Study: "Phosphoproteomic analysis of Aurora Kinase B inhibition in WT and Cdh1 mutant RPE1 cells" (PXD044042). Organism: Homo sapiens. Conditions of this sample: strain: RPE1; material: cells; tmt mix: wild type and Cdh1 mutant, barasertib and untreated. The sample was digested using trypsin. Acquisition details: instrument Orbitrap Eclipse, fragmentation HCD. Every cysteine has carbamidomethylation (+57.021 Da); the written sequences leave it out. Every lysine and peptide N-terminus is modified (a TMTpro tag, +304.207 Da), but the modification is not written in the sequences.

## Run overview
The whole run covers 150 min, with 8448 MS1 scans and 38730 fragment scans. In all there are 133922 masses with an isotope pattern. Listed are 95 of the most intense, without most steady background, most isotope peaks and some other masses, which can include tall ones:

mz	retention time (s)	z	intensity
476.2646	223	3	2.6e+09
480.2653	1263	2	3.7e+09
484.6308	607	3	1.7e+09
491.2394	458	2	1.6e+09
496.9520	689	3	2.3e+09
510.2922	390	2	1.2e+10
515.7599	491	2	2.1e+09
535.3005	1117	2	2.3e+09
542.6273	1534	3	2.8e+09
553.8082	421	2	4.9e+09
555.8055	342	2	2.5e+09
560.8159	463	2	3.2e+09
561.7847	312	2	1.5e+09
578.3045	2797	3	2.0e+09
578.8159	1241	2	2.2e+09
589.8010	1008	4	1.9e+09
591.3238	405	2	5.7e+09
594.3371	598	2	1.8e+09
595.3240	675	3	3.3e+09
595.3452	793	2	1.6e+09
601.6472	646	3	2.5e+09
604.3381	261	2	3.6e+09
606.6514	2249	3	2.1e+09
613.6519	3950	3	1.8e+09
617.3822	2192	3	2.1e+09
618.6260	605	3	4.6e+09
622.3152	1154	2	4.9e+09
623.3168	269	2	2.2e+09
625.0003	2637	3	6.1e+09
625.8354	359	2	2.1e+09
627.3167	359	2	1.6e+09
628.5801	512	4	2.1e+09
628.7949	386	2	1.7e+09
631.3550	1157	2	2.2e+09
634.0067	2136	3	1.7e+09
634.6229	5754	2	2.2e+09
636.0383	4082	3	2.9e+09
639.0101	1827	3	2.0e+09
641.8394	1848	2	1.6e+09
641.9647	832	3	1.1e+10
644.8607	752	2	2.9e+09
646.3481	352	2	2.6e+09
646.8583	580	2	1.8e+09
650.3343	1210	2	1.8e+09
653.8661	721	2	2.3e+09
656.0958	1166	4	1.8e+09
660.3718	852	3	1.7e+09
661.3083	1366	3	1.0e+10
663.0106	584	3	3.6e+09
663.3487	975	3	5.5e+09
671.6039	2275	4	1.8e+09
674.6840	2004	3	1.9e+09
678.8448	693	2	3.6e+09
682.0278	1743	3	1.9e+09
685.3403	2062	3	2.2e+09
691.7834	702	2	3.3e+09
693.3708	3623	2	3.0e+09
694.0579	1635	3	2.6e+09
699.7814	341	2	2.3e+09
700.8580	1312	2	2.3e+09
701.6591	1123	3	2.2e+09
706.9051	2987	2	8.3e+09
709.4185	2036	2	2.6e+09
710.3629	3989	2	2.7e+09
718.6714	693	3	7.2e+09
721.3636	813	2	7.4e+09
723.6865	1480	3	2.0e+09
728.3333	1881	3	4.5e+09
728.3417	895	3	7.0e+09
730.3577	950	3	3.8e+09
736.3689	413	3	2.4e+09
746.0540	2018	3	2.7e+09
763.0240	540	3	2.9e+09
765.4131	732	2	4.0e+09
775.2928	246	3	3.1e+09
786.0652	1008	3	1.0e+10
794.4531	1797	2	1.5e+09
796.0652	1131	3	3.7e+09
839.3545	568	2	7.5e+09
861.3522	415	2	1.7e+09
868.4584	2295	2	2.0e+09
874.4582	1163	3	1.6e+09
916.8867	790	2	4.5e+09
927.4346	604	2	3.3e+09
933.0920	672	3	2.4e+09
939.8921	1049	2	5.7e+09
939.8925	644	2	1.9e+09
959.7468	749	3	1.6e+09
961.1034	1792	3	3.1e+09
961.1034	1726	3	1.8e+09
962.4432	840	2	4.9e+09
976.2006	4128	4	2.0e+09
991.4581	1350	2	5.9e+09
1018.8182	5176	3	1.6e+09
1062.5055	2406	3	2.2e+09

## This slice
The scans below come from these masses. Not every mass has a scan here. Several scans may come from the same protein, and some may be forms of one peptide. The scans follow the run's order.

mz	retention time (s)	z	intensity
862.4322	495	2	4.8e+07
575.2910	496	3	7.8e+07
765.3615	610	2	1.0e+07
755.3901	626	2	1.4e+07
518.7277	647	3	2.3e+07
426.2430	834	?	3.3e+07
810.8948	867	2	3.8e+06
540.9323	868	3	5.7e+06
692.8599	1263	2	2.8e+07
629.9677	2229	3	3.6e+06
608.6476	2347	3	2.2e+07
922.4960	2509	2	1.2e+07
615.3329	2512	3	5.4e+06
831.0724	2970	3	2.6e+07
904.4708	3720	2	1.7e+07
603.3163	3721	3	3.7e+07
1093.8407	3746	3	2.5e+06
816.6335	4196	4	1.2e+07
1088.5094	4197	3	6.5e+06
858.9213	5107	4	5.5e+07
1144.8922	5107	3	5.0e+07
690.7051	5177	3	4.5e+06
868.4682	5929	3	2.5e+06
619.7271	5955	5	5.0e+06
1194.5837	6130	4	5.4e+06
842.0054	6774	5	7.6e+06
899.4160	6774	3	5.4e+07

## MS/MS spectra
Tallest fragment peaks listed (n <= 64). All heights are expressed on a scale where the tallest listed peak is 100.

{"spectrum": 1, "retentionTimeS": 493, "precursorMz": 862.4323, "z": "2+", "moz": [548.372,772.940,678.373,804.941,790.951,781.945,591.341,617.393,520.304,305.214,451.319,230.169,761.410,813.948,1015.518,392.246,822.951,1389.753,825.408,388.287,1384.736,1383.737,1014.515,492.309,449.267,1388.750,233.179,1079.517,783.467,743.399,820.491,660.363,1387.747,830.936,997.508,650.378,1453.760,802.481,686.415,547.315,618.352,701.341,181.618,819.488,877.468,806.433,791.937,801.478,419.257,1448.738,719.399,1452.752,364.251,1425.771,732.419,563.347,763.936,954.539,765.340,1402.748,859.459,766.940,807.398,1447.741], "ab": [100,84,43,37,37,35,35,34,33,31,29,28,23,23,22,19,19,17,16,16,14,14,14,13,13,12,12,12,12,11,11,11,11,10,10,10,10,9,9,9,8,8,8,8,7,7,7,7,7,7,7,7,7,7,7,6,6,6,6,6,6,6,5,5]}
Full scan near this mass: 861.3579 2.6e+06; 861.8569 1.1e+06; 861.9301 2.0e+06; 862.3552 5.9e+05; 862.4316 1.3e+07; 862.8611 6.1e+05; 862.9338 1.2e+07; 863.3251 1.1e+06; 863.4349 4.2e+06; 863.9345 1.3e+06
Peak labels: tag ion = 305.214 | a1 = 364.251 | b1 = 392.246 | b2 = 449.267 | y1 = 451.319 | a3 = 492.309 | b3 = 520.304 | y2 = 548.372 | a4 = 563.347 | b4 = 591.341 | y3-H3PO4 = 617.393 | a5 = 650.378 | b5-H2O = 660.363 | b5 = 678.373 | b6-CH4SO = 761.410 | y5-H3PO4 = 801.478 | b6-H2O = 807.398 | b6 = 825.408
Likeliest peptide: SGAASM(+15.99)PSS(+79.97)PK
Estimated probability: 95%

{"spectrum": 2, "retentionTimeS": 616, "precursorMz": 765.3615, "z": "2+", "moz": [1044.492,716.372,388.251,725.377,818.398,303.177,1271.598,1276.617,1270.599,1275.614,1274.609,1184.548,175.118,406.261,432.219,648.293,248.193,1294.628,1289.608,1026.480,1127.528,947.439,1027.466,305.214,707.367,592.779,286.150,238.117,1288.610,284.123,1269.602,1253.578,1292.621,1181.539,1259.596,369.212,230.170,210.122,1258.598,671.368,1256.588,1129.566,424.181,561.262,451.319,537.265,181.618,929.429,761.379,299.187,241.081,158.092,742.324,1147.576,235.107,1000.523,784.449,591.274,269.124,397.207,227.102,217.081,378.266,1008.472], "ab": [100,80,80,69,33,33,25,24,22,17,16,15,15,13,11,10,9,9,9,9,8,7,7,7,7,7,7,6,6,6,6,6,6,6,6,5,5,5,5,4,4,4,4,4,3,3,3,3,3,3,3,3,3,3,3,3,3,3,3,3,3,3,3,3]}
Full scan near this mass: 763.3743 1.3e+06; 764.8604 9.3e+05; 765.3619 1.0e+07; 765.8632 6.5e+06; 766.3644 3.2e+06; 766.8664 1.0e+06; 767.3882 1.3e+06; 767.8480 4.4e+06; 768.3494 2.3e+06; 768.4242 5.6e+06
Peak labels: y1-NH3 = 158.092 | y1 = 175.118 | SE internal = 217.081 | PE internal = 227.102 | PEG internal = 284.123 | y2-NH3 = 286.150 | y2 = 303.177 | tag ion = 305.214 | PEGI internal = 397.207 | y3 = 432.219 | y4 = 561.262 | y5 = 648.293 | b4-H3PO4 = 671.368 | p-H3PO4(2+) = 716.372 | y6 = 761.379 | b5-H3PO4 = 784.449 | y7 = 818.398 | y8-H2O = 929.429 | y8 = 947.439 | b7-H3PO4 = 1000.523 | y9-H2O = 1026.480 | y9-NH3 = 1027.466 | y9 = 1044.492 | b8-H3PO4 = 1129.566
Likeliest peptide: T(+79.97)PEGISEEQR
Estimated probability: 99%

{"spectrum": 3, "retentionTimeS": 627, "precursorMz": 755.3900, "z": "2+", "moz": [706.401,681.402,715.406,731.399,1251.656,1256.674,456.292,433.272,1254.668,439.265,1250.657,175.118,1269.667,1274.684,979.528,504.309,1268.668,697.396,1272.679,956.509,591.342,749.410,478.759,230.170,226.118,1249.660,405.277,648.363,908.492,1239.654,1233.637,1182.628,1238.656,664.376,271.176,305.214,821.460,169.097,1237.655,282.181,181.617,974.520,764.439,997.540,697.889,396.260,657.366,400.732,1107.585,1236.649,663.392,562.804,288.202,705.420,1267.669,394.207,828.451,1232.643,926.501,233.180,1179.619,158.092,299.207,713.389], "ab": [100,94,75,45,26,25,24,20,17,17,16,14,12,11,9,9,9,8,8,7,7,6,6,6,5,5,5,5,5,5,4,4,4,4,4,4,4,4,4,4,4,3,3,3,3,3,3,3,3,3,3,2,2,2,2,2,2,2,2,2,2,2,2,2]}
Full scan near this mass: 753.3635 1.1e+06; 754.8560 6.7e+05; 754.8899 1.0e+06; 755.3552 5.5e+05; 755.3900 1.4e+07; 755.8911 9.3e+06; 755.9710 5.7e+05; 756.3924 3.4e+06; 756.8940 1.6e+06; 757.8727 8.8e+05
Peak labels: y1-NH3 = 158.092 | PA internal = 169.097 | y1 = 175.118 | PQ internal = 226.118 | y2-NH3 = 271.176 | PAL internal = 282.181 | y2 = 288.202 | tag ion = 305.214 | PQPA internal = 394.207 | a1 = 405.277 | b1 = 433.272 | y4-NH3 = 439.265 | y4 = 456.292 | b2 = 504.309 | b3 = 591.342 | b4 = 648.363 | y6-NH3 = 664.376 | y6 = 681.402 | p-H3PO4(2+) = 706.401 | b5-H3PO4 = 731.399 | y7-H3PO4 = 764.439 | y8-H3PO4 = 821.460 | b6-H3PO4 = 828.451 | y9-H3PO4 = 908.492 | b7-H3PO4 = 956.509 | y10-H3PO4 = 979.528
Likeliest peptide: QASGT(+79.97)PQPALR
Estimated probability: 99%

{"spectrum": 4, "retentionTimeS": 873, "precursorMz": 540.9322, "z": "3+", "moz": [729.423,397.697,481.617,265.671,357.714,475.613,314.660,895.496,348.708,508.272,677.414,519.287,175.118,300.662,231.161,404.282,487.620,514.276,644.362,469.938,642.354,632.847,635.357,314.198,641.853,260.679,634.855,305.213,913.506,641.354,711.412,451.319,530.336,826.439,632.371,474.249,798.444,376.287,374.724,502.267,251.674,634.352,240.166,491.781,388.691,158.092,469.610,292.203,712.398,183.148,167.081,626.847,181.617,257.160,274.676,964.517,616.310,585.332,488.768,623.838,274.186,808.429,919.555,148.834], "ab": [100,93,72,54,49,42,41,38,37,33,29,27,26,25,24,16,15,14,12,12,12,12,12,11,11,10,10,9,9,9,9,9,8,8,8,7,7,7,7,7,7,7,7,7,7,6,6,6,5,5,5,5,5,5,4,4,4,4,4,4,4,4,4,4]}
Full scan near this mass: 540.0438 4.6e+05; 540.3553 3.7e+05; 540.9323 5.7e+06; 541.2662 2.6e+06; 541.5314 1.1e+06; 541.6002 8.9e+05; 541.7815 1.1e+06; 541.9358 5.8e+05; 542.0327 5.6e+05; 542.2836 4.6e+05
Peak labels: y1-NH3 = 158.092 | y1 = 175.118 | b1(2+) = 231.161 | y2-NH3 = 257.160 | b2-H3PO4(2+) = 265.671 | y2 = 274.186 | tag ion = 305.213 | b3-H3PO4(2+) = 314.198 | b2(2+) = 314.660 | b4-H3PO4(2+) = 397.697 | p-H3PO4(3+) = 508.272 | y5 = 519.287 | b2-H3PO4 = 530.336 | y6 = 632.371 | y7-H2O = 711.412 | y7-NH3 = 712.398 | y7 = 729.423 | y8-H3PO4 = 798.444 | y9-H3PO4 = 895.496
Likeliest peptide: RS(+79.97)PS(+79.97)PLGTSVR
Estimated probability: 99%

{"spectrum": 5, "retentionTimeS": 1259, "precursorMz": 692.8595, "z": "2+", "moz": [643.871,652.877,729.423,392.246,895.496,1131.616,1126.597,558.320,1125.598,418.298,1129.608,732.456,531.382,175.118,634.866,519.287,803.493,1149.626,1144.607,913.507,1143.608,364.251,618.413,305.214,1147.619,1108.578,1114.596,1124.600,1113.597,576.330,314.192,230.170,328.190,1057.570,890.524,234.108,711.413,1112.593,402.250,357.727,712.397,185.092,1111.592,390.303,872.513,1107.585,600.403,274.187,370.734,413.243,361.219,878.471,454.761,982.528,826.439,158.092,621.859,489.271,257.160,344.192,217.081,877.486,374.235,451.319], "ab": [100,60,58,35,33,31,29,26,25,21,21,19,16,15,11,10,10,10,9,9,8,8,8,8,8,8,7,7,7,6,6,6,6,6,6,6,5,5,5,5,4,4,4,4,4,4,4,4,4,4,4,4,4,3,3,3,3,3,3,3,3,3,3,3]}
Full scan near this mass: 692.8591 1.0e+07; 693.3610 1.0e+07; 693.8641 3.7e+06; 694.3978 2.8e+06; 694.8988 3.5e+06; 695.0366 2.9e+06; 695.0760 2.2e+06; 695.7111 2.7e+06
Relative to scan 4, this peptide measures about 236.07 Da lighter. Recurring here: that scan's y1, y2, y5 and y7.
Peak labels: y1-NH3 = 158.092 | y1 = 175.118 | y2-NH3 = 257.160 | y2 = 274.187 | tag ion = 305.214 | y3-NH3 = 344.192 | y3 = 361.219 | a1 = 364.251 | b1 = 392.246 | y5 = 519.287 | b3-H3PO4 = 558.320 | p-H3PO4(2+) = 643.871 | y7-H2O = 711.413 | y7-NH3 = 712.397 | y7 = 729.423 | y9-H3PO4 = 895.496
Likeliest peptide: SPS(+79.97)PLGTSVR
Estimated probability: 98%

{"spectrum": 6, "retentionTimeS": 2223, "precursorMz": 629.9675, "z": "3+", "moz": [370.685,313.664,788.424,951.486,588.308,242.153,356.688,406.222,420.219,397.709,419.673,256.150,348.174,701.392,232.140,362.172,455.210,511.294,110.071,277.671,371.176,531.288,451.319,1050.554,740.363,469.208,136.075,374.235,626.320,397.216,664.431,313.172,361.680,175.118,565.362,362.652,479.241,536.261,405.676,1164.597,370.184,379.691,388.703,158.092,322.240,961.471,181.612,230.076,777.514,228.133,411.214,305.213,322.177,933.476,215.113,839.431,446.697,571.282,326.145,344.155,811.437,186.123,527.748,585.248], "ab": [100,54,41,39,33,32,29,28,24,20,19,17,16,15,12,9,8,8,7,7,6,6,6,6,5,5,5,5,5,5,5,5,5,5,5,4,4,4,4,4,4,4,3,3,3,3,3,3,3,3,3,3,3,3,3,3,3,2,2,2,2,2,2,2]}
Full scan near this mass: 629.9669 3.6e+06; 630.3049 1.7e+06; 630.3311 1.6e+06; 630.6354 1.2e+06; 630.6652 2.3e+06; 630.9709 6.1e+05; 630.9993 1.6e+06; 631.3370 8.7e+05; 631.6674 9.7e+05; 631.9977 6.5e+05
Peak labels: H immonium = 110.071 | Y immonium = 136.075 | y1-NH3 = 158.092 | y1 = 175.118 | y2-NH3 = 215.113 | LGG internal = 228.133 | DN internal = 230.076 | y2 = 232.140 | b2-H3PO4(2+) = 256.150 | tag ion = 305.213 | b3-H3PO4(2+) = 313.664 | y3-NH3 = 344.155 | b3(2+) = 362.652 | b4-H3PO4(2+) = 370.685 | b4(2+) = 419.673 | b5-H3PO4(2+) = 420.219 | b5(2+) = 469.208 | b2-H3PO4 = 511.294 | y5 = 531.288 | y6-NH3 = 571.282 | b7-H2O(2+) = 585.248 | y6 = 588.308 | b3-H3PO4 = 626.320 | y7 = 701.392 | b4-H3PO4 = 740.363 | y8 = 788.424 | b5-H3PO4 = 839.431 | y9-H2O = 933.476 | y9 = 951.486 | y10 = 1050.554 | y11 = 1164.597
Likeliest peptide: S(+79.97)HDNVYSLGGLEGR
Estimated probability: 99%

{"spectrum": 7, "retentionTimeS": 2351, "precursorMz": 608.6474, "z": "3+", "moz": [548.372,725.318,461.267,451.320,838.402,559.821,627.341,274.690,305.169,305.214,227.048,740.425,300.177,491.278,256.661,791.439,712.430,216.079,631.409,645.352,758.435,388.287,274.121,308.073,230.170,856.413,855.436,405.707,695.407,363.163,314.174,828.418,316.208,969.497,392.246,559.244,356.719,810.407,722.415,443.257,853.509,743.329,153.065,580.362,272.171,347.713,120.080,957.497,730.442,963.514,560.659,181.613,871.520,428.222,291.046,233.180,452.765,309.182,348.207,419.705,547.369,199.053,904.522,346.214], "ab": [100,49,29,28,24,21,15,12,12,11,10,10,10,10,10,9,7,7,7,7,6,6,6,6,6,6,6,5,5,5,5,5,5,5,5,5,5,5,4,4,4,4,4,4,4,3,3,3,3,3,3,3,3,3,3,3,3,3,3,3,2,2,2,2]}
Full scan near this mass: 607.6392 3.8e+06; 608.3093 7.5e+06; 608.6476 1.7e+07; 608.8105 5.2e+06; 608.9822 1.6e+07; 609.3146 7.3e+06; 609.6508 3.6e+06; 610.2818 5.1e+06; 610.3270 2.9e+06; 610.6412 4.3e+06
Peak labels: IC internal = 274.121 | y2(2+) = 274.690 | tag ion = 305.214 | CM(+15.99) internal = 308.073 | y3-CH4SO(2+) = 316.208 | y3(2+) = 348.207 | b1 = 392.246 | y4-NH3(2+) = 419.705 | y4(2+) = 428.222 | y1 = 451.320 | b2-H3PO4 = 461.267 | y2 = 548.372 | b2 = 559.244 | y3-CH4SO = 631.409 | b4-H3PO4 = 645.352 | y3 = 695.407 | b4-H2O = 725.318 | b4 = 743.329 | b5-H3PO4 = 758.435 | y4-CH4SO = 791.439 | a5 = 828.418 | b5-H2O = 838.402 | y4 = 855.436 | b5 = 856.413 | b6-H3PO4 = 871.520 | y5-CH4SO = 904.522 | b6 = 969.497
Likeliest peptide: SS(+79.97)PSIICM(+15.99)PK
Estimated probability: 99%

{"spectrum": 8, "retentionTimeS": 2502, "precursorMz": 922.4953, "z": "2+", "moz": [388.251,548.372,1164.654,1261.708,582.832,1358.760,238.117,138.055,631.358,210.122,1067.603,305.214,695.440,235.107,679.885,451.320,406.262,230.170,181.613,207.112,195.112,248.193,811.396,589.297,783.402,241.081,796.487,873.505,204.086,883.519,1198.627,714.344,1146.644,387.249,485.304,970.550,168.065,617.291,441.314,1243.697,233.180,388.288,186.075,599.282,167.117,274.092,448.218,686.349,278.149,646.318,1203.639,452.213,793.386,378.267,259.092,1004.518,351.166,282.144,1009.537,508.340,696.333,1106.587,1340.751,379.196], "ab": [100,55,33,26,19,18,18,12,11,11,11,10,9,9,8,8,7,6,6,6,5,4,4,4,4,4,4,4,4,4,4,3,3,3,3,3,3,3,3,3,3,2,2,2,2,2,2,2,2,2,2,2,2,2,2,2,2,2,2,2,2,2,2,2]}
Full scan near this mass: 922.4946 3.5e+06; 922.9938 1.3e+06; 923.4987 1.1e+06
Peak labels: PP-CO internal = 167.117 | PP internal = 195.112 | PPS internal = 282.144 | tag ion = 305.214 | PPPS internal = 379.196 | y1 = 451.320 | b2-H3PO4 = 485.304 | y2 = 548.372 | y8(2+) = 582.832 | PPSSTF internal = 617.291 | y9(2+) = 631.358 | y10(2+) = 679.885 | y3 = 695.440 | y4 = 796.487 | p-H3PO4(2+) = 873.505 | y5 = 883.519 | y6 = 970.550 | y7 = 1067.603 | y8-H2O = 1146.644 | y8 = 1164.654 | y9-H2O = 1243.697 | y9 = 1261.708 | y10-H2O = 1340.751 | y10 = 1358.760
Likeliest peptide: T(+79.97)PPPPSSTFPK
Estimated probability: 99%

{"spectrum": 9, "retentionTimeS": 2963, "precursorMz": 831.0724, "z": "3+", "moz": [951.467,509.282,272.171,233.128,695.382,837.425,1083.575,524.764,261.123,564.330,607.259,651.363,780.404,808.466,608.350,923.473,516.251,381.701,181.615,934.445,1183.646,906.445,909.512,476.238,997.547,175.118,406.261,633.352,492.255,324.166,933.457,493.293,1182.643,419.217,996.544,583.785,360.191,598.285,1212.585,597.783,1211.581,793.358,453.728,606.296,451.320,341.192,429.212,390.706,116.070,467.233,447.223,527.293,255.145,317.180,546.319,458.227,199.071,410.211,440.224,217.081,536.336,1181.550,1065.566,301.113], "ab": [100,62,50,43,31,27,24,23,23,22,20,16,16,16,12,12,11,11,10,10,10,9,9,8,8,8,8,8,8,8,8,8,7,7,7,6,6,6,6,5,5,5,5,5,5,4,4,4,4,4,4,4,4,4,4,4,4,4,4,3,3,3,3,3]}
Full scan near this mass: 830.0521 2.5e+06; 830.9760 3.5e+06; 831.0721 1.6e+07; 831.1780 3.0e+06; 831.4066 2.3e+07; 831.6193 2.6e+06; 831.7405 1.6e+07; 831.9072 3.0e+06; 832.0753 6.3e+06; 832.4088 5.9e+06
Peak labels: y1 = 175.118 | SE-H2O internal = 199.071 | SE internal = 217.081 | PY-CO internal = 233.128 | y2-NH3 = 255.145 | PY internal = 261.123 | y2 = 272.171 | EGN internal = 301.113 | y3-H3PO4 = 341.192 | PYV internal = 360.191 | b1 = 406.261 | PYVS internal = 447.223 | y8(2+) = 453.728 | b2 = 493.293 | y5-H3PO4 = 509.282 | a3 = 536.336 | b3-H2O = 546.319 | b3 = 564.330 | y5 = 607.259 | y6-H3PO4 = 608.350 | b4-H2O = 633.352 | b4 = 651.363 | y7-H3PO4 = 695.382 | b5 = 780.404 | y7 = 793.358 | y8-H3PO4 = 808.466 | b6 = 837.425 | y8 = 906.445 | y9-H3PO4 = 909.512 | a7 = 923.473 | b7-H2O = 933.457 | b7-NH3 = 934.445 | b7 = 951.467 | y10-H3PO4 = 996.544 | y10-H3PO4 isotope = 997.547 | y11-H3PO4 = 1083.575 | y11 = 1181.550 | y12-H3PO4 = 1182.643 | y12-H3PO4 isotope = 1183.646 | b9 = 1211.581 | b9 isotope = 1212.585
Likeliest peptide: TSASEGNPYVSSTLSVPAS(+79.97)PR
Estimated probability: 99%

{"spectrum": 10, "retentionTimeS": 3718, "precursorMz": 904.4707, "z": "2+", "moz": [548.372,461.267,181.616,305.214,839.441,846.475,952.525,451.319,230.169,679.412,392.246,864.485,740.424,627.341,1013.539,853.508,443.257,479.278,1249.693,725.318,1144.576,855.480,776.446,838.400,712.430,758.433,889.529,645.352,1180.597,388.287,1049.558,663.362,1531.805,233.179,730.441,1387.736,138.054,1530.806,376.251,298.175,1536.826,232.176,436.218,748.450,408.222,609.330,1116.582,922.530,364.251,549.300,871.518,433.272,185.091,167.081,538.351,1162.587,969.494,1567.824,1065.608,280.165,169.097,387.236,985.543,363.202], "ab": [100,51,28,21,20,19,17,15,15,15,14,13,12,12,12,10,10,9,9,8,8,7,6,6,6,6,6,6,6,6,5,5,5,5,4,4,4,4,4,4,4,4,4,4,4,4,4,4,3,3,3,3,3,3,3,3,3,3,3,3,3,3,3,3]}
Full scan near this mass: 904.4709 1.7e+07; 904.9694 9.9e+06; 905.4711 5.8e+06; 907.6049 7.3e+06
Against scan 7, the neutral mass is about 15.99 Da lighter. Shared peaks include scan 7's b1, b6, y1 and y2. Shifted by that mass: that scan's y3 to 679.412, y4 to 839.441.
Peak labels: PS-H2O internal = 167.081 | PS internal = 185.091 | PSI-H2O internal = 280.165 | PSI internal = 298.175 | tag ion = 305.214 | a1 = 364.251 | b1 = 392.246 | y1 = 451.319 | b2-H3PO4 = 461.267 | y2 = 548.372 | b4-H3PO4 = 645.352 | y3 = 679.412 | b4-H2O = 725.318 | b5-H3PO4 = 758.433 | b5-H2O = 838.400 | y4 = 839.441 | p-H3PO4(2+) = 855.480 | b6-H3PO4 = 871.518 | y5 = 952.525 | b6 = 969.494 | y6 = 1065.608 | b8-H3PO4 = 1162.587 | y8 = 1249.693
Likeliest peptide: SS(+79.97)PSIICMPK
Estimated probability: 98%

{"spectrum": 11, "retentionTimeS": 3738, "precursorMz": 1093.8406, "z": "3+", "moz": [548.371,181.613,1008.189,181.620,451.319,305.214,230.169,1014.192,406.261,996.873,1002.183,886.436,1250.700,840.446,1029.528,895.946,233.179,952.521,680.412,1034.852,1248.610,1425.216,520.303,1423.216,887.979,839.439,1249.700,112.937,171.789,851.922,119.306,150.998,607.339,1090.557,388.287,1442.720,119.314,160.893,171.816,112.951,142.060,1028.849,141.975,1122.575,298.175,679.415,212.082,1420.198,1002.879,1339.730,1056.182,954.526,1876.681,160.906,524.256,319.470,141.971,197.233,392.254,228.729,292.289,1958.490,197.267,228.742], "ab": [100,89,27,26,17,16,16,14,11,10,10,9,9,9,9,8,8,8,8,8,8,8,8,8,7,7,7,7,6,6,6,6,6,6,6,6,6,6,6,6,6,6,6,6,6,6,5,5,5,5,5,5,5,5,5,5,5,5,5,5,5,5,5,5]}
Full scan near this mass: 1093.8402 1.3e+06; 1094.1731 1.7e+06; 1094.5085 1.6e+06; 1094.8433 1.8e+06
Peak labels: PSI internal = 298.175 | tag ion = 305.214 | b1 = 406.261 | y1 = 451.319 | b2 = 520.303 | y2 = 548.371 | b3 = 607.339 | y3 = 679.415 | y4 = 839.439 | y5 = 952.521 | y8 = 1249.700 | y8 isotope = 1250.700
Likeliest peptide: TNSM(+15.99)S(+79.97)SSGLGSPNRSS(+79.97)PSIICMPK
Estimated probability: 15%
Alternatives: TNSM(+15.99)S(+79.97)SSGLGS(+79.97)PNRSSPSIICMPK (confidence 10%); TNSM(+15.99)SS(+79.97)SGLGSPNRSS(+79.97)PSIICMPK (confidence 10%); TNSM(+15.99)SSS(+79.97)GLGSPNRSS(+79.97)PSIICMPK (confidence 5%)

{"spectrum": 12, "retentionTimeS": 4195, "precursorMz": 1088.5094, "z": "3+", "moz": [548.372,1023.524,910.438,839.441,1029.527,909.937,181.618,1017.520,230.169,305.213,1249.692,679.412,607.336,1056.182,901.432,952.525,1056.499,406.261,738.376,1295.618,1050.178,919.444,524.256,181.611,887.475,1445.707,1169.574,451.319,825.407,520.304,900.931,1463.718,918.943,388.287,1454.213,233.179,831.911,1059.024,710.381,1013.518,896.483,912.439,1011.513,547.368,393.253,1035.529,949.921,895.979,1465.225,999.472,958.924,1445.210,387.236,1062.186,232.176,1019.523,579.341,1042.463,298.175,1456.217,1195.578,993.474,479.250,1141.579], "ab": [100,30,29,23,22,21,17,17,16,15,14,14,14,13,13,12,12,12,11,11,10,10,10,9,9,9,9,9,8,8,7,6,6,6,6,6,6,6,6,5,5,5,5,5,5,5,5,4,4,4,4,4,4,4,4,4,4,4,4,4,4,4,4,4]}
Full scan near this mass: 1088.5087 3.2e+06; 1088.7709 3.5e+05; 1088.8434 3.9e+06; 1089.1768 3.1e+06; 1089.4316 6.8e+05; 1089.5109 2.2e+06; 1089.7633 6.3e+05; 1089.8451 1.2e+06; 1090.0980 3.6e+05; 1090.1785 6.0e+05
Relative to scan 10, the neutral mass is about 1455.58 Da heavier. The peaks in common include scan 10's y1, y2, y3, y4, y5 and y8.
Peak labels: PSI internal = 298.175 | tag ion = 305.213 | b1 = 406.261 | y1 = 451.319 | b2 = 520.304 | y2 = 548.372 | a3 = 579.341 | b3 = 607.336 | y3 = 679.412 | a4 = 710.381 | b4 = 738.376 | b5 = 825.407 | b14-H3PO4(2+) = 831.911 | y4 = 839.441 | b6 = 912.439 | y5 = 952.525 | b16-H3PO4(2+) = 958.924 | b7 = 999.472 | b8 = 1056.499 | a9 = 1141.579 | b9 = 1169.574 | y8 = 1249.692 | b11-H3PO4 = 1295.618
Likeliest peptide: TNSMSSSGLGS(+79.97)PNRSS(+79.97)PSIICMPK
Estimated probability: 85%
Alternatives: TNSMSSSGLGS(+79.97)PNRS(+79.97)SPSIICMPK (confidence 10%)

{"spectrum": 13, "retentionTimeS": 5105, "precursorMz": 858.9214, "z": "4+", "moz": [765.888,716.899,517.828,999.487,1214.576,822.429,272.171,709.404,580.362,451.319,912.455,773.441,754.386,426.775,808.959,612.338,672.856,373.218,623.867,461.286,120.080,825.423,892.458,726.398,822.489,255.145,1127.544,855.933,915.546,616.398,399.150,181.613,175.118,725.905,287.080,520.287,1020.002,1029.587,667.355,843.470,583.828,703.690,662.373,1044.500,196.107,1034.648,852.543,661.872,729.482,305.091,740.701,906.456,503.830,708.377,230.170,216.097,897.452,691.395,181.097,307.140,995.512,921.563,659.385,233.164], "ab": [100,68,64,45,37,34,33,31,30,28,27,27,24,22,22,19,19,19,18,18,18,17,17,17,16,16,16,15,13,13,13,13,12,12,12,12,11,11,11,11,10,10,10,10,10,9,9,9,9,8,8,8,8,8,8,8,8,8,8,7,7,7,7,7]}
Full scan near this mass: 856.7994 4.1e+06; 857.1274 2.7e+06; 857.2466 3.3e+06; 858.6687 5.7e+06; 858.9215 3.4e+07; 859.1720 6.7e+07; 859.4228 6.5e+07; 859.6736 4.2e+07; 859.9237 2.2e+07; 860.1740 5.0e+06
Peak labels: F immonium = 120.080 | y1 = 175.118 | SQ internal = 216.097 | y2-NH3 = 255.145 | y2 = 272.171 | SCG-H2O internal = 287.080 | SCG internal = 305.091 | y3 = 373.218 | PDAD internal = 399.150 | b2(2+) = 426.775 | b3-H3PO4(2+) = 461.286 | b4-H3PO4(2+) = 517.828 | y4 = 520.287 | b6-H3PO4(2+) = 623.867 | b7-H3PO4(2+) = 659.385 | y5 = 667.355 | b6(2+) = 672.856 | b7(2+) = 708.377 | b8-H3PO4(2+) = 716.899 | y6 = 754.386 | b8(2+) = 765.888 | b9-H3PO4(2+) = 773.441 | b10-H3PO4(2+) = 808.959 | b9(2+) = 822.429 | y7 = 825.423 | b2 = 852.543 | b11-H2O(2+) = 892.458 | y8 = 912.455 | b3-H3PO4 = 921.563 | y9 = 999.487 | b4-H3PO4 = 1034.648 | b14-H2O(2+) = 1044.500 | y10 = 1127.544 | y11 = 1214.576
Likeliest peptide: KDS(+79.97)LPDADLASCGSLSQSSASFFTPR
Estimated probability: 99%

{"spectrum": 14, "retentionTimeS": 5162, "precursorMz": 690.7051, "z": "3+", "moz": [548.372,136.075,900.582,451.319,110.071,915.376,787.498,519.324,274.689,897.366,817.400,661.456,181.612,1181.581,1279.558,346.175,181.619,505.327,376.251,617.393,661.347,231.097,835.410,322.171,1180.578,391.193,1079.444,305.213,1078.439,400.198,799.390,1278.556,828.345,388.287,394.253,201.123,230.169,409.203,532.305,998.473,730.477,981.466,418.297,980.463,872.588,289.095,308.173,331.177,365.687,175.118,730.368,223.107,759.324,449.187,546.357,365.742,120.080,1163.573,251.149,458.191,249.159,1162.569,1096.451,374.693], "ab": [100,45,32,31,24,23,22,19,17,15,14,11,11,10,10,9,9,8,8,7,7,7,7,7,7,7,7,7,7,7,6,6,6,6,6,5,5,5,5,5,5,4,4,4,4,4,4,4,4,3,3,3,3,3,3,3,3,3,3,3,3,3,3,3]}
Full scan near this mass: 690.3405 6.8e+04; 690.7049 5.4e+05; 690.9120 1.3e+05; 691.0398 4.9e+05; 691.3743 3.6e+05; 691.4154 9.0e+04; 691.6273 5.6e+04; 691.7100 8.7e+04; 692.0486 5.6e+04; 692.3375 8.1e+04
Peak labels: Y immonium = 136.075 | LS internal = 201.123 | y2(2+) = 274.689 | tag ion = 305.213 | b1 = 376.251 | y1 = 451.319 | b3-H3PO4 = 532.305 | y2 = 548.372 | b4-H3PO4 = 661.347 | y3 = 661.456 | b4 = 759.324 | b5-H2O = 828.345 | b6-H3PO4 = 835.410 | b6-H2O = 915.376 | b7-H3PO4 = 998.473 | b7-H2O = 1078.439 | b7-H2O isotope = 1079.444 | b7 = 1096.451 | b9-H2O = 1278.556 | b9-H2O isotope = 1279.558
Likeliest peptide: ASS(+79.97)ESSYLSILPK
Estimated probability: 55%
Alternatives: AS(+79.97)SESSYLSILPK (confidence 40%)

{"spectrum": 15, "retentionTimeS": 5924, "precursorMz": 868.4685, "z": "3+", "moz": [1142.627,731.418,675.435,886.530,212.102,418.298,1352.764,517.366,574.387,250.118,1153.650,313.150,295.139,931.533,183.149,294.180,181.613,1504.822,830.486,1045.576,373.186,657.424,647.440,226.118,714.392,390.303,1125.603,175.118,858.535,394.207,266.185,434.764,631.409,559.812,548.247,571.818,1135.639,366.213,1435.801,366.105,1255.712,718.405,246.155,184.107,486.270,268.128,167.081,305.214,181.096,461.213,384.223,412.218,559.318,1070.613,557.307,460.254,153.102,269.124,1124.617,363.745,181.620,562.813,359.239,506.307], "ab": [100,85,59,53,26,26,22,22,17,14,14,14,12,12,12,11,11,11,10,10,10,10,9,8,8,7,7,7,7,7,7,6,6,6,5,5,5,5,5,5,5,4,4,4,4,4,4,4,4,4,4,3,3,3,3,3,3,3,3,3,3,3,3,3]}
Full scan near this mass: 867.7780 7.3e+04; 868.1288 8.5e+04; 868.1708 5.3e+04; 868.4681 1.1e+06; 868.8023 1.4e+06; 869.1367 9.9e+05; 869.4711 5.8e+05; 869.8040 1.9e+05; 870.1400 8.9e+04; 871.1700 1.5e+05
Peak labels: y1 = 175.118 | PN-CO internal = 184.107 | PN internal = 212.102 | PQ internal = 226.118 | y2 = 246.155 | TPN-H2O internal = 295.139 | tag ion = 305.214 | TPN internal = 313.150 | y3 = 359.239 | PST(+79.97) internal = 366.105 | y6(2+) = 366.213 | PQF internal = 373.186 | a1 = 390.303 | PNTV internal = 412.218 | b1 = 418.298 | QFIA internal = 460.254 | PQFI internal = 486.270 | y4 = 506.307 | b2 = 517.366 | PQFIA internal = 557.307 | y10-H2O(2+) = 562.813 | y10(2+) = 571.818 | b3 = 574.387 | a4 = 647.440 | b4-H2O = 657.424 | b4 = 675.435 | y6-NH3 = 714.392 | y13-H3PO4(2+) = 718.405 | y6 = 731.418 | y7 = 830.486 | a6 = 858.535 | b6 = 886.530 | y8 = 931.533 | y9 = 1045.576 | b8 = 1070.613 | y10-H2O = 1124.617 | y10-NH3 = 1125.603 | y10 = 1142.627 | b9-H3PO4 = 1153.650 | y11 = 1255.712 | y12 = 1352.764 | y13-H3PO4 = 1435.801
Likeliest peptide: LVGTPNPST(+79.97)PLPNTVPQFIAR
Estimated probability: 99%

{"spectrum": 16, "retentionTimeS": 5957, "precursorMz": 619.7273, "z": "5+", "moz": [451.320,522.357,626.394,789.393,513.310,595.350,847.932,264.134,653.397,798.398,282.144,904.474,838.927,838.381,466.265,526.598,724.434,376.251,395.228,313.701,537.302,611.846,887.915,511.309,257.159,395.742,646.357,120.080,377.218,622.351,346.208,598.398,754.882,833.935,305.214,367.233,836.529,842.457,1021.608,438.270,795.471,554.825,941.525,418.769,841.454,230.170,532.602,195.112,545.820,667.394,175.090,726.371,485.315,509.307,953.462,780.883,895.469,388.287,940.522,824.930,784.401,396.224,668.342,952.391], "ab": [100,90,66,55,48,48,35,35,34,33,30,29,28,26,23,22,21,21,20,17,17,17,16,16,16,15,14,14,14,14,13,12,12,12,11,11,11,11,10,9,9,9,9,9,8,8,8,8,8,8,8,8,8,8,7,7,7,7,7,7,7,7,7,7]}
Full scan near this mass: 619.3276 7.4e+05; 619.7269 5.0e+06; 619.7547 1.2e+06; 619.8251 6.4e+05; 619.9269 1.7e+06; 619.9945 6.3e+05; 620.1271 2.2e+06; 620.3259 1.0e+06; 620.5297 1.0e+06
Peak labels: PP internal = 195.112 | b2(2+) = 257.159 | PPS-H2O internal = 264.134 | PPS internal = 282.144 | tag ion = 305.214 | b3(2+) = 313.701 | b1 = 376.251 | LPPS internal = 395.228 | PLGQ internal = 396.224 | b5(2+) = 418.769 | b6-H2O(2+) = 438.270 | y1 = 451.320 | PPSLA internal = 466.265 | a2 = 485.315 | b7(2+) = 511.309 | b2 = 513.310 | y2 = 522.357 | PPSLAA internal = 537.302 | b8-H2O(2+) = 545.820 | b8(2+) = 554.825 | y9(2+) = 595.350 | a3 = 598.398 | b9(2+) = 611.846 | b3 = 626.394 | b10-H3PO4(2+) = 646.357 | y3 = 653.397 | y4 = 724.434 | b11-H3PO4(2+) = 726.371 | b12-H3PO4(2+) = 754.882 | y5 = 795.471 | b13-H3PO4(2+) = 798.398 | b5 = 836.529 | b13-H2O(2+) = 838.381 | b14-H3PO4(2+) = 847.932 | b14-H2O(2+) = 887.915 | b15-H3PO4(2+) = 904.474 | b15(2+) = 953.462 | b7 = 1021.608
Likeliest peptide: AHLPLGQSNS(+79.97)CGSVLPPSLAAMAK
Estimated probability: 85%
Alternatives: AHLPLGQS(+79.97)NSCGSVLPPSLAAMAK (confidence 15%)

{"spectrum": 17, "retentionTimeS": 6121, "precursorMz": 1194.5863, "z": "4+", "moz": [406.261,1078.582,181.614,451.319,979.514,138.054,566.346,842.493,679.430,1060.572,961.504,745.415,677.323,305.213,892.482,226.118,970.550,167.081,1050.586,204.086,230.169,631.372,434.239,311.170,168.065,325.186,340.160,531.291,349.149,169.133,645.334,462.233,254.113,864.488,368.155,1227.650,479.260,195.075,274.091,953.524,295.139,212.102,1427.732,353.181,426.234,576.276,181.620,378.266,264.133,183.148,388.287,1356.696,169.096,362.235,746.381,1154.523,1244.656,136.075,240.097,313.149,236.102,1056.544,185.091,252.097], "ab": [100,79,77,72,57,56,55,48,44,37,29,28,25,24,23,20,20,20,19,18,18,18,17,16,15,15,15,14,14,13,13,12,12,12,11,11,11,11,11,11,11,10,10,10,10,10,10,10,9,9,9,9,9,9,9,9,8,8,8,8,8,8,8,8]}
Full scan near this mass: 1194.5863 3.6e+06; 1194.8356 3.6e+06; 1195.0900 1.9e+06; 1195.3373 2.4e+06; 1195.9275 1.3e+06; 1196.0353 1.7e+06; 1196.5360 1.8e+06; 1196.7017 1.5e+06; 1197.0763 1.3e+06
Peak labels: none
Likeliest peptide: no confident match

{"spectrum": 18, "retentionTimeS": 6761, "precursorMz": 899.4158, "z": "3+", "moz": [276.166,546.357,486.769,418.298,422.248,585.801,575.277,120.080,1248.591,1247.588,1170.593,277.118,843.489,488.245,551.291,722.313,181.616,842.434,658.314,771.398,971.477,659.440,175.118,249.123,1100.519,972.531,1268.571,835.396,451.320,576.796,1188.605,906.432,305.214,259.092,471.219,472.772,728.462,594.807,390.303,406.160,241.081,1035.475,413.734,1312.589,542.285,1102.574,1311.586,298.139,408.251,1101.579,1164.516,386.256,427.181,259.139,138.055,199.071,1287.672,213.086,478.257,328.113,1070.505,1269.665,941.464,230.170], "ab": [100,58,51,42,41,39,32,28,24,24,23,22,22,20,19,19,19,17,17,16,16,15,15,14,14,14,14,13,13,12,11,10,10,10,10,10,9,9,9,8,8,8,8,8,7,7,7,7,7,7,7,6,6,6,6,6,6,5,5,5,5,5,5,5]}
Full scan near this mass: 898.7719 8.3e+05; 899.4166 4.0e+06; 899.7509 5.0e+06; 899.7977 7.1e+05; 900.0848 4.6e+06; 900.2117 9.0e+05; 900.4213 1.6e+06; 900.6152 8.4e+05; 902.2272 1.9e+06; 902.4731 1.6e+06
Peak labels: F immonium = 120.080 | y1 = 175.118 | PD internal = 213.086 | EE-H2O internal = 241.081 | FE-CO internal = 249.123 | EE internal = 259.092 | y2-NH3 = 259.139 | y2 = 276.166 | FE internal = 277.118 | tag ion = 305.214 | a1 = 390.303 | FEE internal = 406.160 | b1 = 418.298 | y4-NH3 = 471.219 | y4 = 488.245 | b2 = 546.357 | y5 = 575.277 | y6-CH4SO = 658.314 | b3 = 659.440 | y6 = 722.313 | b4-H3PO4 = 728.462 | y7-CH4SO = 771.398 | y7 = 835.396 | y8-CH4SO = 842.434 | b5-H3PO4 = 843.489 | y8 = 906.432 | b5 = 941.464 | y9-CH4SO = 971.477 | b6-H3PO4 = 972.531 | y9 = 1035.475 | b6 = 1070.505 | y10-CH4SO = 1100.519 | b7-H3PO4 = 1101.579 | b7-H3PO4 isotope = 1102.574 | y10 = 1164.516 | b8-H3PO4 = 1188.605 | y11-CH4SO = 1247.588 | y11-CH4SO isotope = 1248.591 | b8-H2O = 1268.571 | b9-H3PO4 = 1287.672 | y11 = 1311.586 | y11 isotope = 1312.589
Likeliest peptide: LQLS(+79.97)DEESVFEEALM(+15.99)SPDTR
Estimated probability: 99%

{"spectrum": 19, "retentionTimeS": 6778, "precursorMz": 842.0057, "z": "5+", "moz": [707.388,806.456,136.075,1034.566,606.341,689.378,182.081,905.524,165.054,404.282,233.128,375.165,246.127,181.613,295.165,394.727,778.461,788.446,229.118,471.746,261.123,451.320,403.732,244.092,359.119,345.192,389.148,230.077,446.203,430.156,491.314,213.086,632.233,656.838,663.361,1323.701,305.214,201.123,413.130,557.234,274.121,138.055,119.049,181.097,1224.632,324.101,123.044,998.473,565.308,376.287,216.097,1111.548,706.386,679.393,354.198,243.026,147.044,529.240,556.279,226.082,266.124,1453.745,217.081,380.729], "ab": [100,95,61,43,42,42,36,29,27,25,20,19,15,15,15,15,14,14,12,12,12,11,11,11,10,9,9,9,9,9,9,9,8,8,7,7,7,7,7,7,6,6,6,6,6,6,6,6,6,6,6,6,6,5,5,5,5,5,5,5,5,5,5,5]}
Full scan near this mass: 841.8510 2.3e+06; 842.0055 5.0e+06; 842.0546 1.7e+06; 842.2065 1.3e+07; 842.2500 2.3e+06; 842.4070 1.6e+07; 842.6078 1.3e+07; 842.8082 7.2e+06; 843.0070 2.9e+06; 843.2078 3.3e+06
Peak labels: none
Likeliest peptide: unknown

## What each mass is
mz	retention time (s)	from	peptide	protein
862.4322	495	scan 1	SGAASM(+15.99)PSS(+79.97)PK	PHLDB2
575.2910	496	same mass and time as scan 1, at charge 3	SGAASM(+15.99)PSS(+79.97)PK	PHLDB2
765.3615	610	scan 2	T(+79.97)PEGISEEQR	PHLDB2
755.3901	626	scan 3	QASGT(+79.97)PQPALR	PHLDB2
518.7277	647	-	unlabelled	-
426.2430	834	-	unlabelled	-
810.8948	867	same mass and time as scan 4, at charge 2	RS(+79.97)PS(+79.97)PLGTSVR	PHLDB2
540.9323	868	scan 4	RS(+79.97)PS(+79.97)PLGTSVR	PHLDB2
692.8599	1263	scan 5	SPS(+79.97)PLGTSVR	PHLDB2
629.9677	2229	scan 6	S(+79.97)HDNVYSLGGLEGR	PHLDB2
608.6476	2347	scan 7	SS(+79.97)PSIICM(+15.99)PK	CNOT2
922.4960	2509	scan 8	T(+79.97)PPPPSSTFPK	PHLDB2
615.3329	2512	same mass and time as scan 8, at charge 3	T(+79.97)PPPPSSTFPK	PHLDB2
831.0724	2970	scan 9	TSASEGNPYVSSTLSVPAS(+79.97)PR	PHLDB2
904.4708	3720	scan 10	SS(+79.97)PSIICMPK	CNOT2
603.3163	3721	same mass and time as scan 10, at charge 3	SS(+79.97)PSIICMPK	CNOT2
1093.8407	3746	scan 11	TNSM(+15.99)S(+79.97)SSGLGSPNRSS(+79.97)PSIICMPK (only a guess)	CNOT2, if the peptide is right
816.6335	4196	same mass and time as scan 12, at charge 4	TNSMSSSGLGS(+79.97)PNRSS(+79.97)PSIICMPK (site uncertain)	CNOT2
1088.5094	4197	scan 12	TNSMSSSGLGS(+79.97)PNRSS(+79.97)PSIICMPK (site uncertain)	CNOT2
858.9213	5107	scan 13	KDS(+79.97)LPDADLASCGSLSQSSASFFTPR	PHLDB2
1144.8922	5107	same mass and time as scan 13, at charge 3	KDS(+79.97)LPDADLASCGSLSQSSASFFTPR	PHLDB2
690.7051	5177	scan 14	ASS(+79.97)ESSYLSILPK (site uncertain)	PHLDB2
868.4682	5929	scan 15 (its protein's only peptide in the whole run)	LVGTPNPST(+79.97)PLPNTVPQFIAR	RBPMS (rests on one peptide)
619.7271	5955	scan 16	AHLPLGQSNS(+79.97)CGSVLPPSLAAMAK (site uncertain)	PHLDB2
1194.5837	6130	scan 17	unlabelled	-
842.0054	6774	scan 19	unlabelled	-
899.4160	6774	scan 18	LQLS(+79.97)DEESVFEEALM(+15.99)SPDTR	PHLDB2

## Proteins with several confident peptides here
- Scans 1, 2, 3, 4, 5, 6, 8, 9, 13, 14, 16 and 18: 12 peptides of Pleckstrin homology-like domain family B member 2 (PHLDB2, Q86SQ0). These scans cover residues 70-80, 157-170, 196-206, 316-336, 400-410, 486-505, 511-536, 550-583 and 925-948 of its 1253 residues.
- Scans 7, 10 and 12: 2 peptides of CCR4-NOT transcription complex subunit 2 (CNOT2, Q9NZN8). These scans cover residues 155-178 of its 540 residues. Scan 11 may belong here too.